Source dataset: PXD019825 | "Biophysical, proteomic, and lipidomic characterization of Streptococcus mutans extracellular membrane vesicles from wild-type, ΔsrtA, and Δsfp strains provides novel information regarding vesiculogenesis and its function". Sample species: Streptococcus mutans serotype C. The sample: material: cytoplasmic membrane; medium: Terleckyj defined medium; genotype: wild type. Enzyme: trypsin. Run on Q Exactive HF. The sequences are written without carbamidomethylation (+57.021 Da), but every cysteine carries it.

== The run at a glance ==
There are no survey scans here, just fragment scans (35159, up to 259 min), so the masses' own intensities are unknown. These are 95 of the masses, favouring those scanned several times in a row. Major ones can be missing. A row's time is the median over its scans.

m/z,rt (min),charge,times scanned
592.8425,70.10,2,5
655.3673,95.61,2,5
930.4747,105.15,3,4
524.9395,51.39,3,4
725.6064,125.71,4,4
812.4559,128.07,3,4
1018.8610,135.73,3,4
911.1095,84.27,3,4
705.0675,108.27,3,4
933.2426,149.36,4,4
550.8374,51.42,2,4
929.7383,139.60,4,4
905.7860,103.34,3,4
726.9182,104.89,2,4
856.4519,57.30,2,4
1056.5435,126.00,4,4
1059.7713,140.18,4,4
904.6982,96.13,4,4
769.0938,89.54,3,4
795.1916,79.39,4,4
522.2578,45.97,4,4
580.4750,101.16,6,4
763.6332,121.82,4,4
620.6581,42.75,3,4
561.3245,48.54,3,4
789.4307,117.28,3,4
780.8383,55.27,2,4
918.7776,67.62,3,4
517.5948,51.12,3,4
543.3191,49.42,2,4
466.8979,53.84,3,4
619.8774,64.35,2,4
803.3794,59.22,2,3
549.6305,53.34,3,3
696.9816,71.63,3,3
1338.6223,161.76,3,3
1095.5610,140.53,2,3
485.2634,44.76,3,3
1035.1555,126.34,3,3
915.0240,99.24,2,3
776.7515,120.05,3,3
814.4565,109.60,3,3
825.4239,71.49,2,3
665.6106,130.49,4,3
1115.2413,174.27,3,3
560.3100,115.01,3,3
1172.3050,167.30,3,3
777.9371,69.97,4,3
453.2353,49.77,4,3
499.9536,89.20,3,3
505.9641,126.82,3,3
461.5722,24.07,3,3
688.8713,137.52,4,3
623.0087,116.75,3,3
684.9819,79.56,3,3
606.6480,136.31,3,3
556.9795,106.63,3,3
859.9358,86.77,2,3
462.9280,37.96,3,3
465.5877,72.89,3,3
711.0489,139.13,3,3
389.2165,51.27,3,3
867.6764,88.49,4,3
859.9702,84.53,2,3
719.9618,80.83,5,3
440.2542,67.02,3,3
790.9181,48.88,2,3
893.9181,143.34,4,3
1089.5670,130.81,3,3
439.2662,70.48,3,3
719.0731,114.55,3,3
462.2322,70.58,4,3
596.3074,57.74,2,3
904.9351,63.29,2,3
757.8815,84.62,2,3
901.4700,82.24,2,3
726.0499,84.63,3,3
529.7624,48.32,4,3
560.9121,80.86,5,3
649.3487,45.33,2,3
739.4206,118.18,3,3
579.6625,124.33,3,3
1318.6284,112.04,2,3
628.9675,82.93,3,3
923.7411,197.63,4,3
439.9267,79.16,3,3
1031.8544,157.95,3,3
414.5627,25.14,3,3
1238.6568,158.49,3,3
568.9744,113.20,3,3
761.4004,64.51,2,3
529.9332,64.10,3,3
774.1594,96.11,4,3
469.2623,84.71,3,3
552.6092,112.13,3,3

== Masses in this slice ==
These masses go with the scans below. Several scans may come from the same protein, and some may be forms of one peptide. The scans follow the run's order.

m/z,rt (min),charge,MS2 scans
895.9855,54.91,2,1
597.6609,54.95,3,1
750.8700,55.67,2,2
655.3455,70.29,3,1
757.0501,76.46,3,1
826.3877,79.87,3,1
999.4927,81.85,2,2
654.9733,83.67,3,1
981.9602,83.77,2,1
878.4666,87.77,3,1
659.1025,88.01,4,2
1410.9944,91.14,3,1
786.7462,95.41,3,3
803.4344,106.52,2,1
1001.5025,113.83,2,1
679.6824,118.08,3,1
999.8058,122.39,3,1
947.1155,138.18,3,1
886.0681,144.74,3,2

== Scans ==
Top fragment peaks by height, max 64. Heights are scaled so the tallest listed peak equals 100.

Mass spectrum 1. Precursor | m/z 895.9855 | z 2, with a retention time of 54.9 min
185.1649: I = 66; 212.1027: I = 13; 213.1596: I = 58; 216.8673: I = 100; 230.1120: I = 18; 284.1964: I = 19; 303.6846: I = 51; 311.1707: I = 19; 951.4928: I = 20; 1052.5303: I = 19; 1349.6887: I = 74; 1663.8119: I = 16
Proposed peptides:
1) VIAASPSITAQNTYINK (probable, 90%)
Source protein: DNA primase (dnaG, Q8DUS6)
Identified fragments: a2 (185.1649); AAS-H2O internal (212.1027); b2 (213.1596); AAS internal (230.1120); b3 (284.1964); y8 (951.4928); y9 (1052.5303); y12 (1349.6887)

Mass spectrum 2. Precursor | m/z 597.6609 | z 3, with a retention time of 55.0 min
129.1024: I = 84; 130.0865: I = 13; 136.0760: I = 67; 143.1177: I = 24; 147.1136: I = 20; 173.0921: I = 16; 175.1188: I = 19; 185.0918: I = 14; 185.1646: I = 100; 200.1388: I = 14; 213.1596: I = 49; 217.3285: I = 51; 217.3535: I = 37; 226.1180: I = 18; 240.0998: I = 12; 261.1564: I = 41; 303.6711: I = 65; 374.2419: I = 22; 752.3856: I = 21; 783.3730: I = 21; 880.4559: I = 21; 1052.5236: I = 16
Proposed peptides:
1) VIAASPSITAQNTYINK (probable, 90%)
Source protein: DNA primase (dnaG, Q8DUS6)
Identified fragments: y1-H2O (129.1024); y1-NH3 (130.0865); immonium Y (136.0760); y1 (147.1136); TA internal (173.0921); SP internal (185.0918); a2 (185.1646); b2 (213.1596); y2 (261.1564); y3 (374.2419); y6 (752.3856); y7 (880.4559); y9 (1052.5236)

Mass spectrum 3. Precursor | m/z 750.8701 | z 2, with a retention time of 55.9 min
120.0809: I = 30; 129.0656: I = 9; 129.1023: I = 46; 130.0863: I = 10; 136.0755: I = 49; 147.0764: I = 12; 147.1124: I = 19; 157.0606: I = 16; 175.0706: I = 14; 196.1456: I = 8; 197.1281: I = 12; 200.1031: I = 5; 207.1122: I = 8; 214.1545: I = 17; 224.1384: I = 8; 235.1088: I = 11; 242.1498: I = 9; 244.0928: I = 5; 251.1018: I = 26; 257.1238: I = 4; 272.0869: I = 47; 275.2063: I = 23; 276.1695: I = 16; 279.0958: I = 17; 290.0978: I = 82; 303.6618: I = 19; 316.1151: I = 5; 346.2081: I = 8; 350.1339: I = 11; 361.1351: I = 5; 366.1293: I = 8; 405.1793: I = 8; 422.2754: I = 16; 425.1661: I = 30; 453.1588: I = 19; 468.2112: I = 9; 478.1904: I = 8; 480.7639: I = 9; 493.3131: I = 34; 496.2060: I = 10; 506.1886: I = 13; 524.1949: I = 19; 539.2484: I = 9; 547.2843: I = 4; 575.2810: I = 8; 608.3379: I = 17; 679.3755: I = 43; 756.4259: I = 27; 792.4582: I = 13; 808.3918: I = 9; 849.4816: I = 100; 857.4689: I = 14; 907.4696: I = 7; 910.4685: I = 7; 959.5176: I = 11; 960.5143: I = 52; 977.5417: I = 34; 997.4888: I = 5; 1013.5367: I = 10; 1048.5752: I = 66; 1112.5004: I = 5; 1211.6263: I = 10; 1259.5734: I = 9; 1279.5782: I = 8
Proposed peptides:
1) SSDYAQGIADAFKK (secure, 99%)
Source protein: ABC transporter substrate-binding protein (IGS65_000420, A0AAX1K2I9)
Identified fragments: immonium F (120.0809); y1-H2O (129.1023); y1-NH3 (130.0863); immonium Y (136.0755); a2 (147.0764); y1 (147.1124); b2-H2O (157.0606); b2 (175.0706); AQ internal (200.1031); YA-CO internal (207.1122); YA internal (235.1088); GIA internal (242.1498); DY-CO internal (251.1018); AQG internal (257.1238); b3-H2O (272.0869); y2 (275.2063); FK internal (276.1695); DY internal (279.0958); b3 (290.0978); DYA internal (350.1339); SDY internal (366.1293); y3 (422.2754); a4 (425.1661); b4 (453.1588); DYAQ internal (478.1904); y9-NH3++ (480.7639); y4 (493.3131); a5 (496.2060); b5-H2O (506.1886); b5 (524.1949); y5 (608.3379); y6 (679.3755); y7 (792.4582); y8 (849.4816); y9-NH3 (960.5143); y9 (977.5417); y10 (1048.5752); y11 (1211.6263)

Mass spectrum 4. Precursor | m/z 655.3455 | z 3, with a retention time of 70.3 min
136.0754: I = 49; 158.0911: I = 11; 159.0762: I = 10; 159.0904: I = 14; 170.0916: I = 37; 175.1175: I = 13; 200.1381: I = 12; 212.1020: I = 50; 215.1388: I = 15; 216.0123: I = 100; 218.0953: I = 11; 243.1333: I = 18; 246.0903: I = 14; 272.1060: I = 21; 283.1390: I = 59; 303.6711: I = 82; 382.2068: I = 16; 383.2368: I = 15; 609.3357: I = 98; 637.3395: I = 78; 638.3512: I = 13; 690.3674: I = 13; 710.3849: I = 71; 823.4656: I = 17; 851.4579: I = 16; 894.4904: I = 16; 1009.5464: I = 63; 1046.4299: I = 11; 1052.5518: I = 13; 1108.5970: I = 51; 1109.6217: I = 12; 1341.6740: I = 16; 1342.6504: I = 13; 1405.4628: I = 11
Proposed peptides:
1) AGIPNAVASMGTALTPEHVK (probable, 90%)
Source protein: DNA primase (dnaG, Q8DUS6)
Identified fragments: PNA internal (283.1390); GIPN internal (382.2068); y3 (383.2368); y5 (609.3357); y6 (710.3849); y7 (823.4656); y8 (894.4904); y13 (1341.6740)

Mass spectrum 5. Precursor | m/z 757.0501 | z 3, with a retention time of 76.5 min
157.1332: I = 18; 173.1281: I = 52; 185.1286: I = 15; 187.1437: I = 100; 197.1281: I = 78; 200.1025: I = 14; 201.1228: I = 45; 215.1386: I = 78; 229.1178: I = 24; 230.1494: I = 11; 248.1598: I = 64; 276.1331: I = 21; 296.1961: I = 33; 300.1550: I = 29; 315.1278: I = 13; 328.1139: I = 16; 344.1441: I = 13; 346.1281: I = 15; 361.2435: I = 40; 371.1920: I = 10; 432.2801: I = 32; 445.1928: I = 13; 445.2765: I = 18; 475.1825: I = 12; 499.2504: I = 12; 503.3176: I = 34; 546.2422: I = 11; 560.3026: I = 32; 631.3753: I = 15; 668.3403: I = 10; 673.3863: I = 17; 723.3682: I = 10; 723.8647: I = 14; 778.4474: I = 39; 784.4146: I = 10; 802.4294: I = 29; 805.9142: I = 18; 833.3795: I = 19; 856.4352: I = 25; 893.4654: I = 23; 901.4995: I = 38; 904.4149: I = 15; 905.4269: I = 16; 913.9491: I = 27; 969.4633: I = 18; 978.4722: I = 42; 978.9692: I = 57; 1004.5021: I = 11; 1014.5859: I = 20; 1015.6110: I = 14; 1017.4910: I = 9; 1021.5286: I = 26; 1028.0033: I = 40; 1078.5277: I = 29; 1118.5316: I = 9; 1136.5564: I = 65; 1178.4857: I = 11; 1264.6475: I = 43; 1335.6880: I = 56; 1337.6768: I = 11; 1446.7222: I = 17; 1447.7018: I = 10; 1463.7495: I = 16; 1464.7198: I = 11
Proposed peptides:
1) ITVEDTFQAKDQDFQAALTK (secure, 99%)
Source protein: ABC transporter substrate-binding protein (IGS65_000420, A0AAX1K2I9)
Identified fragments: AL-CO internal (157.1332); TV-CO internal (173.1281); AL internal (185.1286); a2 (187.1437); b2-H2O (197.1281); QA internal (200.1025); TV internal (201.1228); b2 (215.1386); VE internal (229.1178); y2-H2O (230.1494); y2 (248.1598); FQ internal (276.1331); b3-H2O (296.1961); VED internal (344.1441); y3 (361.2435); y4 (432.2801); TVED internal (445.1928); y5 (503.3176); y6 (631.3753); y13-H2O++ (723.3682); y13-NH3++ (723.8647); y7 (778.4474); y14++ (805.9142); y15++ (856.4352); y8 (893.4654); y16-NH3++ (905.4269); y16++ (913.9491); y17-H2O++ (969.4633); y17++ (978.4722); y17++ isotope (978.9692); y9-NH3 (1004.5021); y9 (1021.5286); y18++ (1028.0033); y19++ (1078.5277); y10 (1136.5564); y11 (1264.6475); y12 (1335.6880); y13-NH3 (1446.7222); y13 (1463.7495)

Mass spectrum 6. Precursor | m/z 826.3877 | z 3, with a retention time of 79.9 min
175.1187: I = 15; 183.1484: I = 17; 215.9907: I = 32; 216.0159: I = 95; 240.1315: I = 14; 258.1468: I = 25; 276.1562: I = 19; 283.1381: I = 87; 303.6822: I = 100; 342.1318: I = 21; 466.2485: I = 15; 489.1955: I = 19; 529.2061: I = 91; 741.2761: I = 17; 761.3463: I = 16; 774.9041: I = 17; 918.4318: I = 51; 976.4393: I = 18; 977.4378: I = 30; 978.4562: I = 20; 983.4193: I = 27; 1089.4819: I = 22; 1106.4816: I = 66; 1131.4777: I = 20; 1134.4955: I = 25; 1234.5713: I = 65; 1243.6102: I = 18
Proposed peptides:
1) IPGQMDPDEFIKENSEEELEK (probable, 90%)
Source protein: DNA primase (dnaG, Q8DUS6)
Identified fragments: a2 (183.1484); y2-H2O (258.1468); y2 (276.1562); PGQ internal (283.1381); PDE internal (342.1318); PDEF internal (489.1955); PGQMD internal (529.2061); y15++ (918.4318); y8 (977.4378); b9 (983.4193); y9 (1106.4816); y10 (1234.5713)

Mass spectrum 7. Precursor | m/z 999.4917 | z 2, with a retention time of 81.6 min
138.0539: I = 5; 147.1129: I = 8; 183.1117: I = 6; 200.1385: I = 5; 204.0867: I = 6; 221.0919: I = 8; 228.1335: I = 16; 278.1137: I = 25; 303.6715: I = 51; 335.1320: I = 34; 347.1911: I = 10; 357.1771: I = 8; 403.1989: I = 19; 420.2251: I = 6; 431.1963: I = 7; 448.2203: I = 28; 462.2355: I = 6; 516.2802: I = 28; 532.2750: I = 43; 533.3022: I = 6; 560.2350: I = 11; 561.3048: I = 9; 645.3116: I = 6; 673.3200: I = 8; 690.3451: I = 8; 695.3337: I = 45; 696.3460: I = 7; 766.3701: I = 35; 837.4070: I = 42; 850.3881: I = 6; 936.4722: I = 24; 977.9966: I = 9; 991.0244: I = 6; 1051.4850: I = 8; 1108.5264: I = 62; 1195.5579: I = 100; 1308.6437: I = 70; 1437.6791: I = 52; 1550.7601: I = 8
Proposed peptides:
1) IGYNLELSGDVAAYGQAEK (secure, 99%)
Source protein: ABC transporter substrate-binding protein (IGS65_000420, A0AAX1K2I9)
Identified fragments: y1 (147.1129); NL-CO internal (200.1385); GY internal (221.0919); NL internal (228.1335); YN internal (278.1137); GYN internal (335.1320); y3 (347.1911); NLE internal (357.1771); a4 (420.2251); b4-NH3 (431.1963); b4 (448.2203); y5 (532.2750); b5 (561.3048); b6-NH3 (673.3200); b6 (690.3451); y6 (695.3337); y7 (766.3701); y8 (837.4070); y9 (936.4722); y11 (1108.5264); y12 (1195.5579); y13 (1308.6437); y14 (1437.6791); y15 (1550.7601)

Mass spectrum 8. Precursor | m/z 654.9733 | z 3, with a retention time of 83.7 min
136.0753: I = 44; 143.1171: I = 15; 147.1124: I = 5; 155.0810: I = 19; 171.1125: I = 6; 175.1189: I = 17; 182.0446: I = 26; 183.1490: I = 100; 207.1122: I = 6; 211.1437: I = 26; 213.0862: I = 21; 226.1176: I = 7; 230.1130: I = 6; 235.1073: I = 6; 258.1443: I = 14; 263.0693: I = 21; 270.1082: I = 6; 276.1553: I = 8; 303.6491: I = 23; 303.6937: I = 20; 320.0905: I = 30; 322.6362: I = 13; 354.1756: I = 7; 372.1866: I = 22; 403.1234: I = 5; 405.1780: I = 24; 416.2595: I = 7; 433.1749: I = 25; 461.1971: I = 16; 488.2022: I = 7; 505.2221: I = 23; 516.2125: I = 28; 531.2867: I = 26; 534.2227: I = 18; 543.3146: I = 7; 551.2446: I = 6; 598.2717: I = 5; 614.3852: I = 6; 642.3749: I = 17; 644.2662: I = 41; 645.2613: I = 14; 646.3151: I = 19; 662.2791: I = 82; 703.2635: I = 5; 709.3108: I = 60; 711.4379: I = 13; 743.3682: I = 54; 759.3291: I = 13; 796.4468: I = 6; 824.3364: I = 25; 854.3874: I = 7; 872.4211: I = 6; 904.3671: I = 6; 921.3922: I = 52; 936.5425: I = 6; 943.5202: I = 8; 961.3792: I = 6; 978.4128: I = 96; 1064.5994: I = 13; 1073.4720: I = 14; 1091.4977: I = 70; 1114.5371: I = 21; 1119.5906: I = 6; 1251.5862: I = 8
Proposed peptides:
1) DM(ox)GLTQPILGPDGFNDEK (secure, 99%)
Source protein: ABC transporter substrate-binding protein (IGS65_000420, A0AAX1K2I9)
Identified fragments: GL-CO internal (143.1171); y1 (147.1124); GP internal (155.0810); GL internal (171.1125); PI-CO internal (183.1490); PI internal (211.1437); PD internal (213.0862); QP internal (226.1176); TQ internal (230.1130); y2-H2O (258.1443); b2 (263.0693); GPD internal (270.1082); y2 (276.1553); b3 (320.0905); a4 (405.1780); b4 (433.1749); y8++ (461.1971); y4-NH3 (488.2022); y4 (505.2221); b5-H2O (516.2125); b5 (534.2227); b6-H2O (644.2662); b6-NH3 (645.2613); b6 (662.2791); y6 (709.3108); b7 (759.3291); y7 (824.3364); b8 (872.4211); y8-NH3 (904.3671); y8 (921.3922); y9-NH3 (961.3792); y9 (978.4128); y10-H2O (1073.4720); y10 (1091.4977)
Another precursor seems to contribute: KLTEAVPGFPIVLHGGSGIPDDQIR, 4+, precursor 654.86. Ions: y1 (175.1189); y3 (416.2595); y4 (531.2867); b5 (543.3146); y5 (646.3151); y6 (743.3682); b9 (943.5202)

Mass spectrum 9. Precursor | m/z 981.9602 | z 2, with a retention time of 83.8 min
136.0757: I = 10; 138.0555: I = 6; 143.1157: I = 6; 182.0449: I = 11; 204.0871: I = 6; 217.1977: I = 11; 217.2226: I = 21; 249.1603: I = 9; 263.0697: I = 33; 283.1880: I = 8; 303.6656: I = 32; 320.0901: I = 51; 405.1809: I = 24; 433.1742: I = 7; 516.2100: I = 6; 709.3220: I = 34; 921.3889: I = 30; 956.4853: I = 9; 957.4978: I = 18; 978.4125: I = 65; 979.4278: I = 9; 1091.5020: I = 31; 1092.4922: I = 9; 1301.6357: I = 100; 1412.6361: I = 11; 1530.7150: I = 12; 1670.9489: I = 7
The same neutral mass as scan 8, at another charge and at about the same time. Recurring here: scan 8's b2, b3, b4, y6, y8, y9 and y10.
Proposed peptides:
1) DM(ox)GLTQPILGPDGFNDEK (probable, 90%)
Source protein: ABC transporter substrate-binding protein (IGS65_000420, A0AAX1K2I9)
Identified fragments: b2 (263.0697); b3 (320.0901); a4 (405.1809); b4 (433.1742); b5-H2O (516.2100); y6 (709.3220); y8 (921.3889); y9 (978.4125); y10 (1091.5020); y12 (1301.6357)

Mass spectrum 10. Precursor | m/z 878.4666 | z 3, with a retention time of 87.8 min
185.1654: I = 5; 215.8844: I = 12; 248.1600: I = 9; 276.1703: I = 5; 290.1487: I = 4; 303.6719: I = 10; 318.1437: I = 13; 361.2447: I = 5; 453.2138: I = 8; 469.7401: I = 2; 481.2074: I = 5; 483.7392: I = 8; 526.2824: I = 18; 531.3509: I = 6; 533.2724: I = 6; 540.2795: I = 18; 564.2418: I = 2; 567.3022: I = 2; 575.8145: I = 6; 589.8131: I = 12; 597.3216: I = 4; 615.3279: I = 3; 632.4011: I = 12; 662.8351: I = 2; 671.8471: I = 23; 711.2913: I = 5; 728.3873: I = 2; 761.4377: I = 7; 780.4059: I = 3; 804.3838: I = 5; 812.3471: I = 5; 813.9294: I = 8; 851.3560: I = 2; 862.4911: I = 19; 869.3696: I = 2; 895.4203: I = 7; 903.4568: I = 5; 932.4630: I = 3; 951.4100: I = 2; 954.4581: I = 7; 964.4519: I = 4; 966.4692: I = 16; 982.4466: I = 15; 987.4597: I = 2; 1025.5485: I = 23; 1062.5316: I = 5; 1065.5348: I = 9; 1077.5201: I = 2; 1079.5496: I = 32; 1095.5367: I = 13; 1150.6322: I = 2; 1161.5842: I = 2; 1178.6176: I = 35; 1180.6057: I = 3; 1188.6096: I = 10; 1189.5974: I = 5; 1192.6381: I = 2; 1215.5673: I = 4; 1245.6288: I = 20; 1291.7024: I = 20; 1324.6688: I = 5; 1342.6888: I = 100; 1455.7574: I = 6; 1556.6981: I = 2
Proposed peptides:
1) FKNKDFDAIVIPGYYTETGLITK (secure, 99%)
Source protein: ABC transporter substrate-binding protein (IGS65_000420, A0AAX1K2I9)
Identified fragments: y2 (248.1600); b2 (276.1703); PGY internal (318.1437); y3 (361.2447); PGYY internal (481.2074); b8++ (483.7392); y5 (531.3509); b9++ (540.2795); b10++ (589.8131); b5-H2O (615.3279); y6 (632.4011); y12-H2O++ (662.8351); y12++ (671.8471); y13++ (728.3873); y7 (761.4377); b6 (780.4059); y8 (862.4911); b7 (895.4203); b8 (966.4692); y9 (1025.5485); b9-NH3 (1062.5316); b9 (1079.5496); b10-NH3 (1161.5842); b10 (1178.6176); y10 (1188.6096); y11 (1245.6288); b11 (1291.7024); y12-H2O (1324.6688); y12 (1342.6888); y13 (1455.7574)

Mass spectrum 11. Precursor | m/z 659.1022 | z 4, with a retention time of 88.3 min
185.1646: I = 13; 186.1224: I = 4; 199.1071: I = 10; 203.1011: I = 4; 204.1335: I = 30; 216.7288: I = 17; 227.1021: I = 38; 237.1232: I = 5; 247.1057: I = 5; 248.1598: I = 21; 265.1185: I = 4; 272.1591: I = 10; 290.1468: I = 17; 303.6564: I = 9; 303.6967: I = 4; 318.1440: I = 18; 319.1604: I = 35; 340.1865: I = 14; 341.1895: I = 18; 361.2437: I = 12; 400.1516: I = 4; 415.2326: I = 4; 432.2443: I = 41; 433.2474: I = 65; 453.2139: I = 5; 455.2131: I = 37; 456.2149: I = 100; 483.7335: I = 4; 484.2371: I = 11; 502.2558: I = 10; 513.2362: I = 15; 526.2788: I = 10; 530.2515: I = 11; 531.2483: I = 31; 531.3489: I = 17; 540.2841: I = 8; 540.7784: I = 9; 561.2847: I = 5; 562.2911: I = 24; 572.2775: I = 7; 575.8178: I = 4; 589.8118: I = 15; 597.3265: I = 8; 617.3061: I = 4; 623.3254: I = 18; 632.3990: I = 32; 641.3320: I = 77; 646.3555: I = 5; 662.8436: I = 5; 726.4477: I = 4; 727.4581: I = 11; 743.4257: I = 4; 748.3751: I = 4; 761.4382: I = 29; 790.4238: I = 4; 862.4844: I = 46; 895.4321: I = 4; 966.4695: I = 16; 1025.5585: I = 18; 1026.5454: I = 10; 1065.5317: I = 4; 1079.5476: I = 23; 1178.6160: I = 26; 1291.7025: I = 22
The same neutral mass as scan 10, at another charge and at about the same time. Shared peaks include scan 10's b11, y2, y3, y5, y6, y7, y8 and y9.
Proposed peptides:
1) FKNKDFDAIVIPGYYTETGLITK (secure, 99%)
Source protein: ABC transporter substrate-binding protein (IGS65_000420, A0AAX1K2I9)
Identified fragments: y2 (248.1598); TGL internal (272.1591); PGY internal (318.1440); y3 (361.2437); b8++ (483.7335); y5 (531.3489); b9++ (540.2841); b10++ (589.8118); y11++ (623.3254); y6 (632.3990); b11++ (646.3555); y12-H2O++ (662.8436); y7-H2O (743.4257); y7 (761.4382); y8 (862.4844); b7 (895.4321); b8 (966.4695); y9 (1025.5585); b9 (1079.5476); b10 (1178.6160); b11 (1291.7025)

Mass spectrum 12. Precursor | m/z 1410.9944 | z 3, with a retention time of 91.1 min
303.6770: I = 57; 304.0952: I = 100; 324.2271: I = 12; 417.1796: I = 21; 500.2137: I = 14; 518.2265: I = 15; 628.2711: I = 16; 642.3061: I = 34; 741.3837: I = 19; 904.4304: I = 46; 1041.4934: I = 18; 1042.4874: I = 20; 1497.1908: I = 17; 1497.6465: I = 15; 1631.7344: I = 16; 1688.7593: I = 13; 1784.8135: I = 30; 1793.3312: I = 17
Proposed peptides:
1) DMGLTQPILGPDGFN(deam)DEKYVEGAGAANTNNVHYVSGYSTK (outside chance, 20%)
2) DMGLTQPILGPDGFNDEKYVEGAGAAN(deam)TNNVHYVSGYSTK (outside chance, 20%)
3) DMGLTQPILGPDGFNDEKYVEGAGAANTN(deam)NVHYVSGYSTK (outside chance, 20%)
4) DMGLTQPILGPDGFNDEKYVEGAGAANTNN(deam)VHYVSGYSTK (outside chance, 20%)
Localization is not certain.
Source protein: ABC transporter substrate-binding protein (IGS65_000420, A0AAX1K2I9), if the peptide is right
Identified fragments, assuming the first: b3 (304.0952); PIL internal (324.2271); b4 (417.1796); b5-H2O (500.2137); b5 (518.2265); b6-H2O (628.2711); y6 (642.3061); y7 (741.3837); y8 (904.4304); y9 (1041.4934); y9 isotope (1042.4874); y28++ (1497.1908); y31++ (1631.7344); y34-NH3++ (1784.8135); y34++ (1793.3312)

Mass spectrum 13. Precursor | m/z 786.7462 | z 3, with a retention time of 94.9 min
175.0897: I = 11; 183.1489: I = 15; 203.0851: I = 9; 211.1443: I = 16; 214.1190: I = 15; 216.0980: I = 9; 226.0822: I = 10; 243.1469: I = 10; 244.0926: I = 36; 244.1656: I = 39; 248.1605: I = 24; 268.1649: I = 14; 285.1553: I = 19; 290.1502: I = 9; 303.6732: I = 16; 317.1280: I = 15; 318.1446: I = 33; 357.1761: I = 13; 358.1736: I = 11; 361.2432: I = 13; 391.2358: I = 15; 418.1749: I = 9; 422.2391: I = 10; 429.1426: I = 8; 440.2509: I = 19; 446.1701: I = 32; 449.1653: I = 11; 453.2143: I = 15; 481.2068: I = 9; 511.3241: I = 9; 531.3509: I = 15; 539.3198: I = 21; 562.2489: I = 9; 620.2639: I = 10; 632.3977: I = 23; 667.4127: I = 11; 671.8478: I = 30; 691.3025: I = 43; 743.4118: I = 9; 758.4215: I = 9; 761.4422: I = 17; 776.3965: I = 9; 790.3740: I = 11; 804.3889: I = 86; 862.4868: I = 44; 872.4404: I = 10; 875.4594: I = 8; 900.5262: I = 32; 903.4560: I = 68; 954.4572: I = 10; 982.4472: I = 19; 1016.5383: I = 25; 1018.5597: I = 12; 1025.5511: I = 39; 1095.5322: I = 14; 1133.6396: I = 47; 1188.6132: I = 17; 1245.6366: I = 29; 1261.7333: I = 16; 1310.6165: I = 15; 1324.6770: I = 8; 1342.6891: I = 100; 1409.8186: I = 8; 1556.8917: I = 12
Compared with scan 10, the neutral mass is about 275.16 Da lighter. Shared peaks include scan 10's y6, y7, y8, y9, y10, y11, y12 and y12++. Shifted by that mass: scan 10's b7 to 620.2639 (b5 here), b8 to 691.3025 (b6 here), b9 to 804.3889 (b7 here), b10 to 903.4560 (b8 here), b11 to 1016.5383 (b9 here).
Proposed peptides:
1) NKDFDAIVIPGYYTETGLITK (secure, 99%)
Source protein: ABC transporter substrate-binding protein (IGS65_000420, A0AAX1K2I9)
Identified fragments: IP-CO internal (183.1489); IP internal (211.1443); b2 (243.1469); y2 (248.1605); IPG internal (268.1649); PGY internal (318.1446); b3 (358.1736); y3 (361.2432); DFDA internal (449.1653); PGYY internal (481.2068); y5 (531.3509); b5 (620.2639); y6 (632.3977); y12++ (671.8478); b6 (691.3025); y7 (761.4422); a7 (776.3965); b7 (804.3889); y8 (862.4868); a8 (875.4594); b8 (903.4560); b9 (1016.5383); y9 (1025.5511); y10 (1188.6132); y11 (1245.6366); y12-H2O (1324.6770); y12 (1342.6891)
Another precursor seems to contribute: AMNEIPGITAVKPQAGLYIFPK, 3+, precursor 786.77. Ions: b2 (203.0851); y2 (244.1656); b3 (317.1280); y3 (391.2358); b4 (446.1701); y10 (1133.6396); y11 (1261.7333)

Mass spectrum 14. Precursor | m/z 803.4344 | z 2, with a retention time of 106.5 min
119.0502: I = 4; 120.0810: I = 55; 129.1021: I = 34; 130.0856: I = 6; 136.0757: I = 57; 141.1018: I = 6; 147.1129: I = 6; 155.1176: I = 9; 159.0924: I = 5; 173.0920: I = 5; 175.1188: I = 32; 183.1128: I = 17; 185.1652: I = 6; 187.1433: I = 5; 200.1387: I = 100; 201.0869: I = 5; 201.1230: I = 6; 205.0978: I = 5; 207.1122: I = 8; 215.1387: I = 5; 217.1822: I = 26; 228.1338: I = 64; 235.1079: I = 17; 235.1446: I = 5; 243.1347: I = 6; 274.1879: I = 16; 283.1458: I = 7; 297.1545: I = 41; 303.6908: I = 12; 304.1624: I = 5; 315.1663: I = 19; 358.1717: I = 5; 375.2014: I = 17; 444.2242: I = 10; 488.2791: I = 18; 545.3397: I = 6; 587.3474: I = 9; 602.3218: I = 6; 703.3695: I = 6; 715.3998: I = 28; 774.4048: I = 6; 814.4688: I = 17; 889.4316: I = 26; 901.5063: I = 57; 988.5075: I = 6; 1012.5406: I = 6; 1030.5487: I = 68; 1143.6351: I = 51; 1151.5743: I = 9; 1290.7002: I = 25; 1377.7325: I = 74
Proposed peptides:
1) NISFLESVQVLAER as its M+1 isotope (secure, 99%)
Source protein: DNA primase (dnaG, Q8DUS6)
Identified fragments: immonium F (120.0810); AE-CO internal (173.0920); y1 (175.1188); IS-H2O internal (183.1128); a2 (200.1387); AE internal (201.0869); IS internal (201.1230); SF-CO internal (207.1122); LE-CO internal (215.1387); b2 (228.1338); SF internal (235.1079); LE internal (243.1347); b3-H2O (297.1545); y2 (304.1624); b3 (315.1663); y3-NH3 (358.1717); y3 (375.2014); b4-H2O (444.2242); y4 (488.2791); y5 (587.3474); y6 (715.3998); y7 (814.4688); y8 (901.5063); y9-H2O (1012.5406); y9 (1030.5487); y10 (1143.6351); y11 (1290.7002); y12 (1377.7325)

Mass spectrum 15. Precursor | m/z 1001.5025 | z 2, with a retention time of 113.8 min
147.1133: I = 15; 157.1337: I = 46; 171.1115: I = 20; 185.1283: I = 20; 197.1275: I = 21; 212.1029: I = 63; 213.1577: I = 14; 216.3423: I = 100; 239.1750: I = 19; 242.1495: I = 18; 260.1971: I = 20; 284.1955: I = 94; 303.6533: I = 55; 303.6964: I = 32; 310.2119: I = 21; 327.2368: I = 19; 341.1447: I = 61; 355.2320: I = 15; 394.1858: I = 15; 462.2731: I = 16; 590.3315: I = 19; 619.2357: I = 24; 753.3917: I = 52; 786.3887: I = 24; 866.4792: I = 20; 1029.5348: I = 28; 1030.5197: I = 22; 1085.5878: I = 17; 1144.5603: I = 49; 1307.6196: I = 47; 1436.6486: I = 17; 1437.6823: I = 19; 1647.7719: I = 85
Proposed peptides:
1) IGLAPNEYDYLYQAMLK (secure, 99%)
Source protein: DNA primase (dnaG, Q8DUS6)
Identified fragments: y1 (147.1133); LA-CO internal (157.1337); b2 (171.1115); LA internal (185.1283); PN internal (212.1029); GLA internal (242.1495); y2 (260.1971); b3 (284.1955); a4 (327.2368); PNE internal (341.1447); b4 (355.2320); y4 (462.2731); y5 (590.3315); PNEYD internal (619.2357); y6 (753.3917); y7 (866.4792); y8 (1029.5348); y9 (1144.5603); y10 (1307.6196); y11 (1436.6486); y13 (1647.7719)

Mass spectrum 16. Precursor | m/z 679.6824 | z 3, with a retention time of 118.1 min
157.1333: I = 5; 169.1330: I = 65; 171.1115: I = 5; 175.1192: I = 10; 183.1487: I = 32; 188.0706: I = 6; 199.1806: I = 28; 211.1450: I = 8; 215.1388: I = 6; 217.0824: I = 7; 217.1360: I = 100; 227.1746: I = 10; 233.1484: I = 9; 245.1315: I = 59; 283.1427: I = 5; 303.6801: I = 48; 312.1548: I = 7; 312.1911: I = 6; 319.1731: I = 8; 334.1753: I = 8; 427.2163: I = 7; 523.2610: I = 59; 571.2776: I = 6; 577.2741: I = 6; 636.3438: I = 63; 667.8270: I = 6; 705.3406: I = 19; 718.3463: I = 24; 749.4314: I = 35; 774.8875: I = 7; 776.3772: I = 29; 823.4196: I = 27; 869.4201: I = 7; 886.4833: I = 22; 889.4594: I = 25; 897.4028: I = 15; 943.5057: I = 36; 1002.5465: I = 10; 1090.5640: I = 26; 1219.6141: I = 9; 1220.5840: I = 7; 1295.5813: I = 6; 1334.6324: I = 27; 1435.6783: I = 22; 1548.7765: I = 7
Proposed peptides:
1) IMFPLTDEFGHIIGFSGR (secure, 99%)
Source protein: DNA primase (dnaG, Q8DUS6)
Identified fragments: y1 (175.1192); PL-CO internal (183.1487); II-CO internal (199.1806); PL internal (211.1450); LT internal (215.1388); TD internal (217.0824); a2 (217.1360); II internal (227.1746); b2 (245.1315); PLT internal (312.1911); y3 (319.1731); PLTD internal (427.2163); y5 (523.2610); y6 (636.3438); y12++ (667.8270); y13++ (718.3463); y7 (749.4314); y14++ (774.8875); y15++ (823.4196); y8 (886.4833); y9 (943.5057); y10 (1090.5640); y11 (1219.6141); y12 (1334.6324); y13 (1435.6783); y14 (1548.7765)
Another precursor seems to contribute: LGYFDEMKESLSQSVILAQETAEK, 4+, precursor 679.84. Ions: b2 (171.1115); b3 (334.1753); y6 (705.3406); y7 (776.3772); y8 (889.4594); y9 (1002.5465)

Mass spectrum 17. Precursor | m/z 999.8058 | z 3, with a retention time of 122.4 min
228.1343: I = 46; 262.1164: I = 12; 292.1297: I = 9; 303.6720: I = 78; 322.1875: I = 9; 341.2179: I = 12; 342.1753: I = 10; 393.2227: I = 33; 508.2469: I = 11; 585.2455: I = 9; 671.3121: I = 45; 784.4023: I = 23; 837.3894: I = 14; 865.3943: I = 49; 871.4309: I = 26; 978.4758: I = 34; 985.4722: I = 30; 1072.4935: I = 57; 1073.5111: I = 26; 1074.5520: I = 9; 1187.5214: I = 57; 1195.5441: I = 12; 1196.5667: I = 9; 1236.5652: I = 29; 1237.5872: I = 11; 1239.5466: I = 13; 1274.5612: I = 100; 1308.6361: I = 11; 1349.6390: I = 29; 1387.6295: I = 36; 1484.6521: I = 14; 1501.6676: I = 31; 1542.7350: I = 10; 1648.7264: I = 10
Proposed peptides:
1) KYDEDTIINSGLFNLSDSNSIYDAFR (secure, 99%)
Source protein: DNA primase (dnaG, Q8DUS6)
Identified fragments: IN internal (228.1343); FN internal (262.1164); y2 (322.1875); IIN internal (341.2179); y3 (393.2227); y4 (508.2469); y5 (671.3121); y6 (784.4023); a7 (837.3894); b7 (865.3943); y7 (871.4309); b8 (978.4758); y8 (985.4722); y9 (1072.4935); y10 (1187.5214); b11 (1236.5652); y11 (1274.5612); b12 (1349.6390); y12 (1387.6295); y13-NH3 (1484.6521); y13 (1501.6676)

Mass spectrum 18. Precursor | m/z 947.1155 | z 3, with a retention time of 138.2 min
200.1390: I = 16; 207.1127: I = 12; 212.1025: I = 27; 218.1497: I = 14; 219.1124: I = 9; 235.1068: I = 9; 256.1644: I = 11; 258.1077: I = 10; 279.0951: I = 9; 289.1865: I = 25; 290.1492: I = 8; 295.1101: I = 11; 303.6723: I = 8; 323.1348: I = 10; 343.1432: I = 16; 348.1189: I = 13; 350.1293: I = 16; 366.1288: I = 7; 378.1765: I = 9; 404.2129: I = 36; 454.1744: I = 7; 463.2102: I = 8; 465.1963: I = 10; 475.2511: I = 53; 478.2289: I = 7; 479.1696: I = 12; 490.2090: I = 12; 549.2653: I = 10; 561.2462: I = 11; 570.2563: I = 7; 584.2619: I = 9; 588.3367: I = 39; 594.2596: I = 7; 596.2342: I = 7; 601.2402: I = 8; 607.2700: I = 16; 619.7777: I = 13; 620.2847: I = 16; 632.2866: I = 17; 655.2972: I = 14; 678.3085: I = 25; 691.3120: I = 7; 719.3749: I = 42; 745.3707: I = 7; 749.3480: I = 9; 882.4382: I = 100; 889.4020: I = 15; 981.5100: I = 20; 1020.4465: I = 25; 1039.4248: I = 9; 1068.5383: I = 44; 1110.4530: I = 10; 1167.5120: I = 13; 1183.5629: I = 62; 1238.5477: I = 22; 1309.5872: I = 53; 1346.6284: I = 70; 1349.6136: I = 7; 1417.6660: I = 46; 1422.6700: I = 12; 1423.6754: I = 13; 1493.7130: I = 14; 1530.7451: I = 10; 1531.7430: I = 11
Proposed peptides:
1) AKYGEEPNMFAALAYDSVYMIADAAK (secure, 99%)
Source protein: ABC transporter substrate-binding protein (IGS65_000420, A0AAX1K2I9)
Identified fragments: b2 (200.1390); AY-CO internal (207.1127); PN internal (212.1025); y2 (218.1497); FA internal (219.1124); AY internal (235.1068); AAL internal (256.1644); ADA internal (258.1077); YD internal (279.0951); y3 (289.1865); FAA internal (290.1492); YM internal (295.1101); PNM internal (343.1432); YDS-H2O internal (348.1189); YDS internal (366.1288); y4 (404.2129); YDSV internal (465.1963); y5 (475.2511); KYGE internal (478.2289); PNMF internal (490.2090); b5 (549.2653); PNMFA internal (561.2462); b10++ (584.2619); y6 (588.3367); b11++ (619.7777); b11++ isotope (620.2847); PNMFAA internal (632.2866); b12++ (655.2972); b6 (678.3085); y7 (719.3749); y8 (882.4382); b8 (889.4020); y9 (981.5100); b9 (1020.4465); y10 (1068.5383); b10 (1167.5120); y11 (1183.5629); b11 (1238.5477); b12 (1309.5872); y12 (1346.6284); y13 (1417.6660); b13 (1422.6700); b13 isotope (1423.6754); b14 (1493.7130); y14 (1530.7451); y14 isotope (1531.7430)

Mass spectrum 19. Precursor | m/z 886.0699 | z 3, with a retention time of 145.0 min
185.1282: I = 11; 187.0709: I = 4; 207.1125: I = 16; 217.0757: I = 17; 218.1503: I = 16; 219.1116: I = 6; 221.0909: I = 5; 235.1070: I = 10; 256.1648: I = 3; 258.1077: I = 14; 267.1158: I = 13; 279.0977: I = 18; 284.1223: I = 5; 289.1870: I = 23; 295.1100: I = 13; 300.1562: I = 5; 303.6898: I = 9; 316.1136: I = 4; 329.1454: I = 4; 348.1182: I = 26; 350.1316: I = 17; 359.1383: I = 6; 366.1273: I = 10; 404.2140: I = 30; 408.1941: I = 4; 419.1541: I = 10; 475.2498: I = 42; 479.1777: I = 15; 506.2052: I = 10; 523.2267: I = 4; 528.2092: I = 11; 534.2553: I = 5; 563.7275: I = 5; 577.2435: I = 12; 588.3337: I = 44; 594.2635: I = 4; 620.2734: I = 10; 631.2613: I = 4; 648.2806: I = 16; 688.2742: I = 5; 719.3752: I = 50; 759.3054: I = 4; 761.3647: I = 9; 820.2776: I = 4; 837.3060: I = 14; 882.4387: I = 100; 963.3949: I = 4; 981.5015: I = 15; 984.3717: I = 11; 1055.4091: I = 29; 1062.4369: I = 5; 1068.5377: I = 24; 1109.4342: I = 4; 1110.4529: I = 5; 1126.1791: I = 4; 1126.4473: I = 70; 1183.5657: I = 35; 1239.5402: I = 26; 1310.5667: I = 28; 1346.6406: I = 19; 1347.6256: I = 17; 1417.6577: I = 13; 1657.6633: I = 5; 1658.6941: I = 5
Against scan 18, the neutral mass is about 183.14 Da lighter. The peaks in common include that scan's y6, y7, y8, y9, y10, y11, y12 and y13. Moved by the same mass: that scan's b9 to 837.3060 (b7 here), b10 to 984.3717 (b8 here), b11 to 1055.4091 (b9 here), b12 to 1126.4473 (b10 here), b13 to 1239.5402 (b11 here).
Proposed peptides:
1) YGEEPNM(ox)FAALAYDSVYMIADAAK (secure, 99%)
Source protein: ABC transporter substrate-binding protein (IGS65_000420, A0AAX1K2I9)
Identified fragments: AL internal (185.1282); GE internal (187.0709); AY-CO internal (207.1125); y2 (218.1503); FA internal (219.1116); b2 (221.0909); AY internal (235.1070); AAL internal (256.1648); ADA internal (258.1077); M(ox)F-CO internal (267.1158); YD internal (279.0977); y3 (289.1870); M(ox)F internal (295.1100); IAD internal (300.1562); GEE internal (316.1136); ADAA internal (329.1454); YDS-H2O internal (348.1182); b3 (350.1316); PNM(ox) internal (359.1383); YDS internal (366.1273); y4 (404.2140); YMI internal (408.1941); y5 (475.2498); b4 (479.1777); PNM(ox)F internal (506.2052); PNM(ox)FA internal (577.2435); y6 (588.3337); PNM(ox)FAA internal (648.2806); y7 (719.3752); b7-NH3 (820.2776); b7 (837.3060); y8 (882.4387); y9 (981.5015); b8 (984.3717); b9 (1055.4091); y10 (1068.5377); b10-NH3 (1109.4342); b10 (1126.4473); y11 (1183.5657); b11 (1239.5402); b12 (1310.5667); y12 (1346.6406); y13 (1417.6577); b15-H2O (1657.6633)

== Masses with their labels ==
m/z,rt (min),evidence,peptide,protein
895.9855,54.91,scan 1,VIAASPSITAQNTYINK,dnaG
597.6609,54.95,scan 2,VIAASPSITAQNTYINK,dnaG
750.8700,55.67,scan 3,SSDYAQGIADAFKK,ABC transporter substrate-binding protein (A0AAX1K2I9)
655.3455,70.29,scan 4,AGIPNAVASMGTALTPEHVK,dnaG
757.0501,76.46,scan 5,ITVEDTFQAKDQDFQAALTK,ABC transporter substrate-binding protein (A0AAX1K2I9)
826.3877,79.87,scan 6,IPGQMDPDEFIKENSEEELEK,dnaG
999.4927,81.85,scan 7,IGYNLELSGDVAAYGQAEK,ABC transporter substrate-binding protein (A0AAX1K2I9)
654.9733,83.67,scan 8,DM(ox)GLTQPILGPDGFNDEK,ABC transporter substrate-binding protein (A0AAX1K2I9)
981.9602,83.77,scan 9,DM(ox)GLTQPILGPDGFNDEK,ABC transporter substrate-binding protein (A0AAX1K2I9)
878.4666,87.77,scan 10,FKNKDFDAIVIPGYYTETGLITK,ABC transporter substrate-binding protein (A0AAX1K2I9)
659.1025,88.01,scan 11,FKNKDFDAIVIPGYYTETGLITK,ABC transporter substrate-binding protein (A0AAX1K2I9)
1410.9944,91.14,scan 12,DMGLTQPILGPDGFN(deam)DEKYVEGAGAANTNNVHYVSGYSTK (only a guess),"ABC transporter substrate-binding protein (A0AAX1K2I9), if the peptide is right"
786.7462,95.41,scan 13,NKDFDAIVIPGYYTETGLITK,ABC transporter substrate-binding protein (A0AAX1K2I9)
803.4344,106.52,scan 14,NISFLESVQVLAER as its M+1 isotope,dnaG
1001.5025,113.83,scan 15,IGLAPNEYDYLYQAMLK,dnaG
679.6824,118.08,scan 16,IMFPLTDEFGHIIGFSGR,dnaG
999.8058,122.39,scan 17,KYDEDTIINSGLFNLSDSNSIYDAFR,dnaG
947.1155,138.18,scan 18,AKYGEEPNMFAALAYDSVYMIADAAK,ABC transporter substrate-binding protein (A0AAX1K2I9)
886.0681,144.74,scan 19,YGEEPNM(ox)FAALAYDSVYMIADAAK,ABC transporter substrate-binding protein (A0AAX1K2I9)

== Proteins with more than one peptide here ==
- Scans 1, 2, 4, 6, 14, 15, 16 and 17: 7 peptides of DNA primase (dnaG, Q8DUS6). These scans cover residues 77-90, 156-198, 201-218, 278-297, 337-357 and 395-411 of its 592 residues.
- Scans 3, 5, 7, 8, 9, 10, 11, 13, 18 and 19: 8 peptides of ABC transporter substrate-binding protein (IGS65_000420, A0AAX1K2I9). These scans cover residues 42-60, 189-202, 208-250, 254-271 and 309-334 of its 390 residues. Scan 12 may belong here too.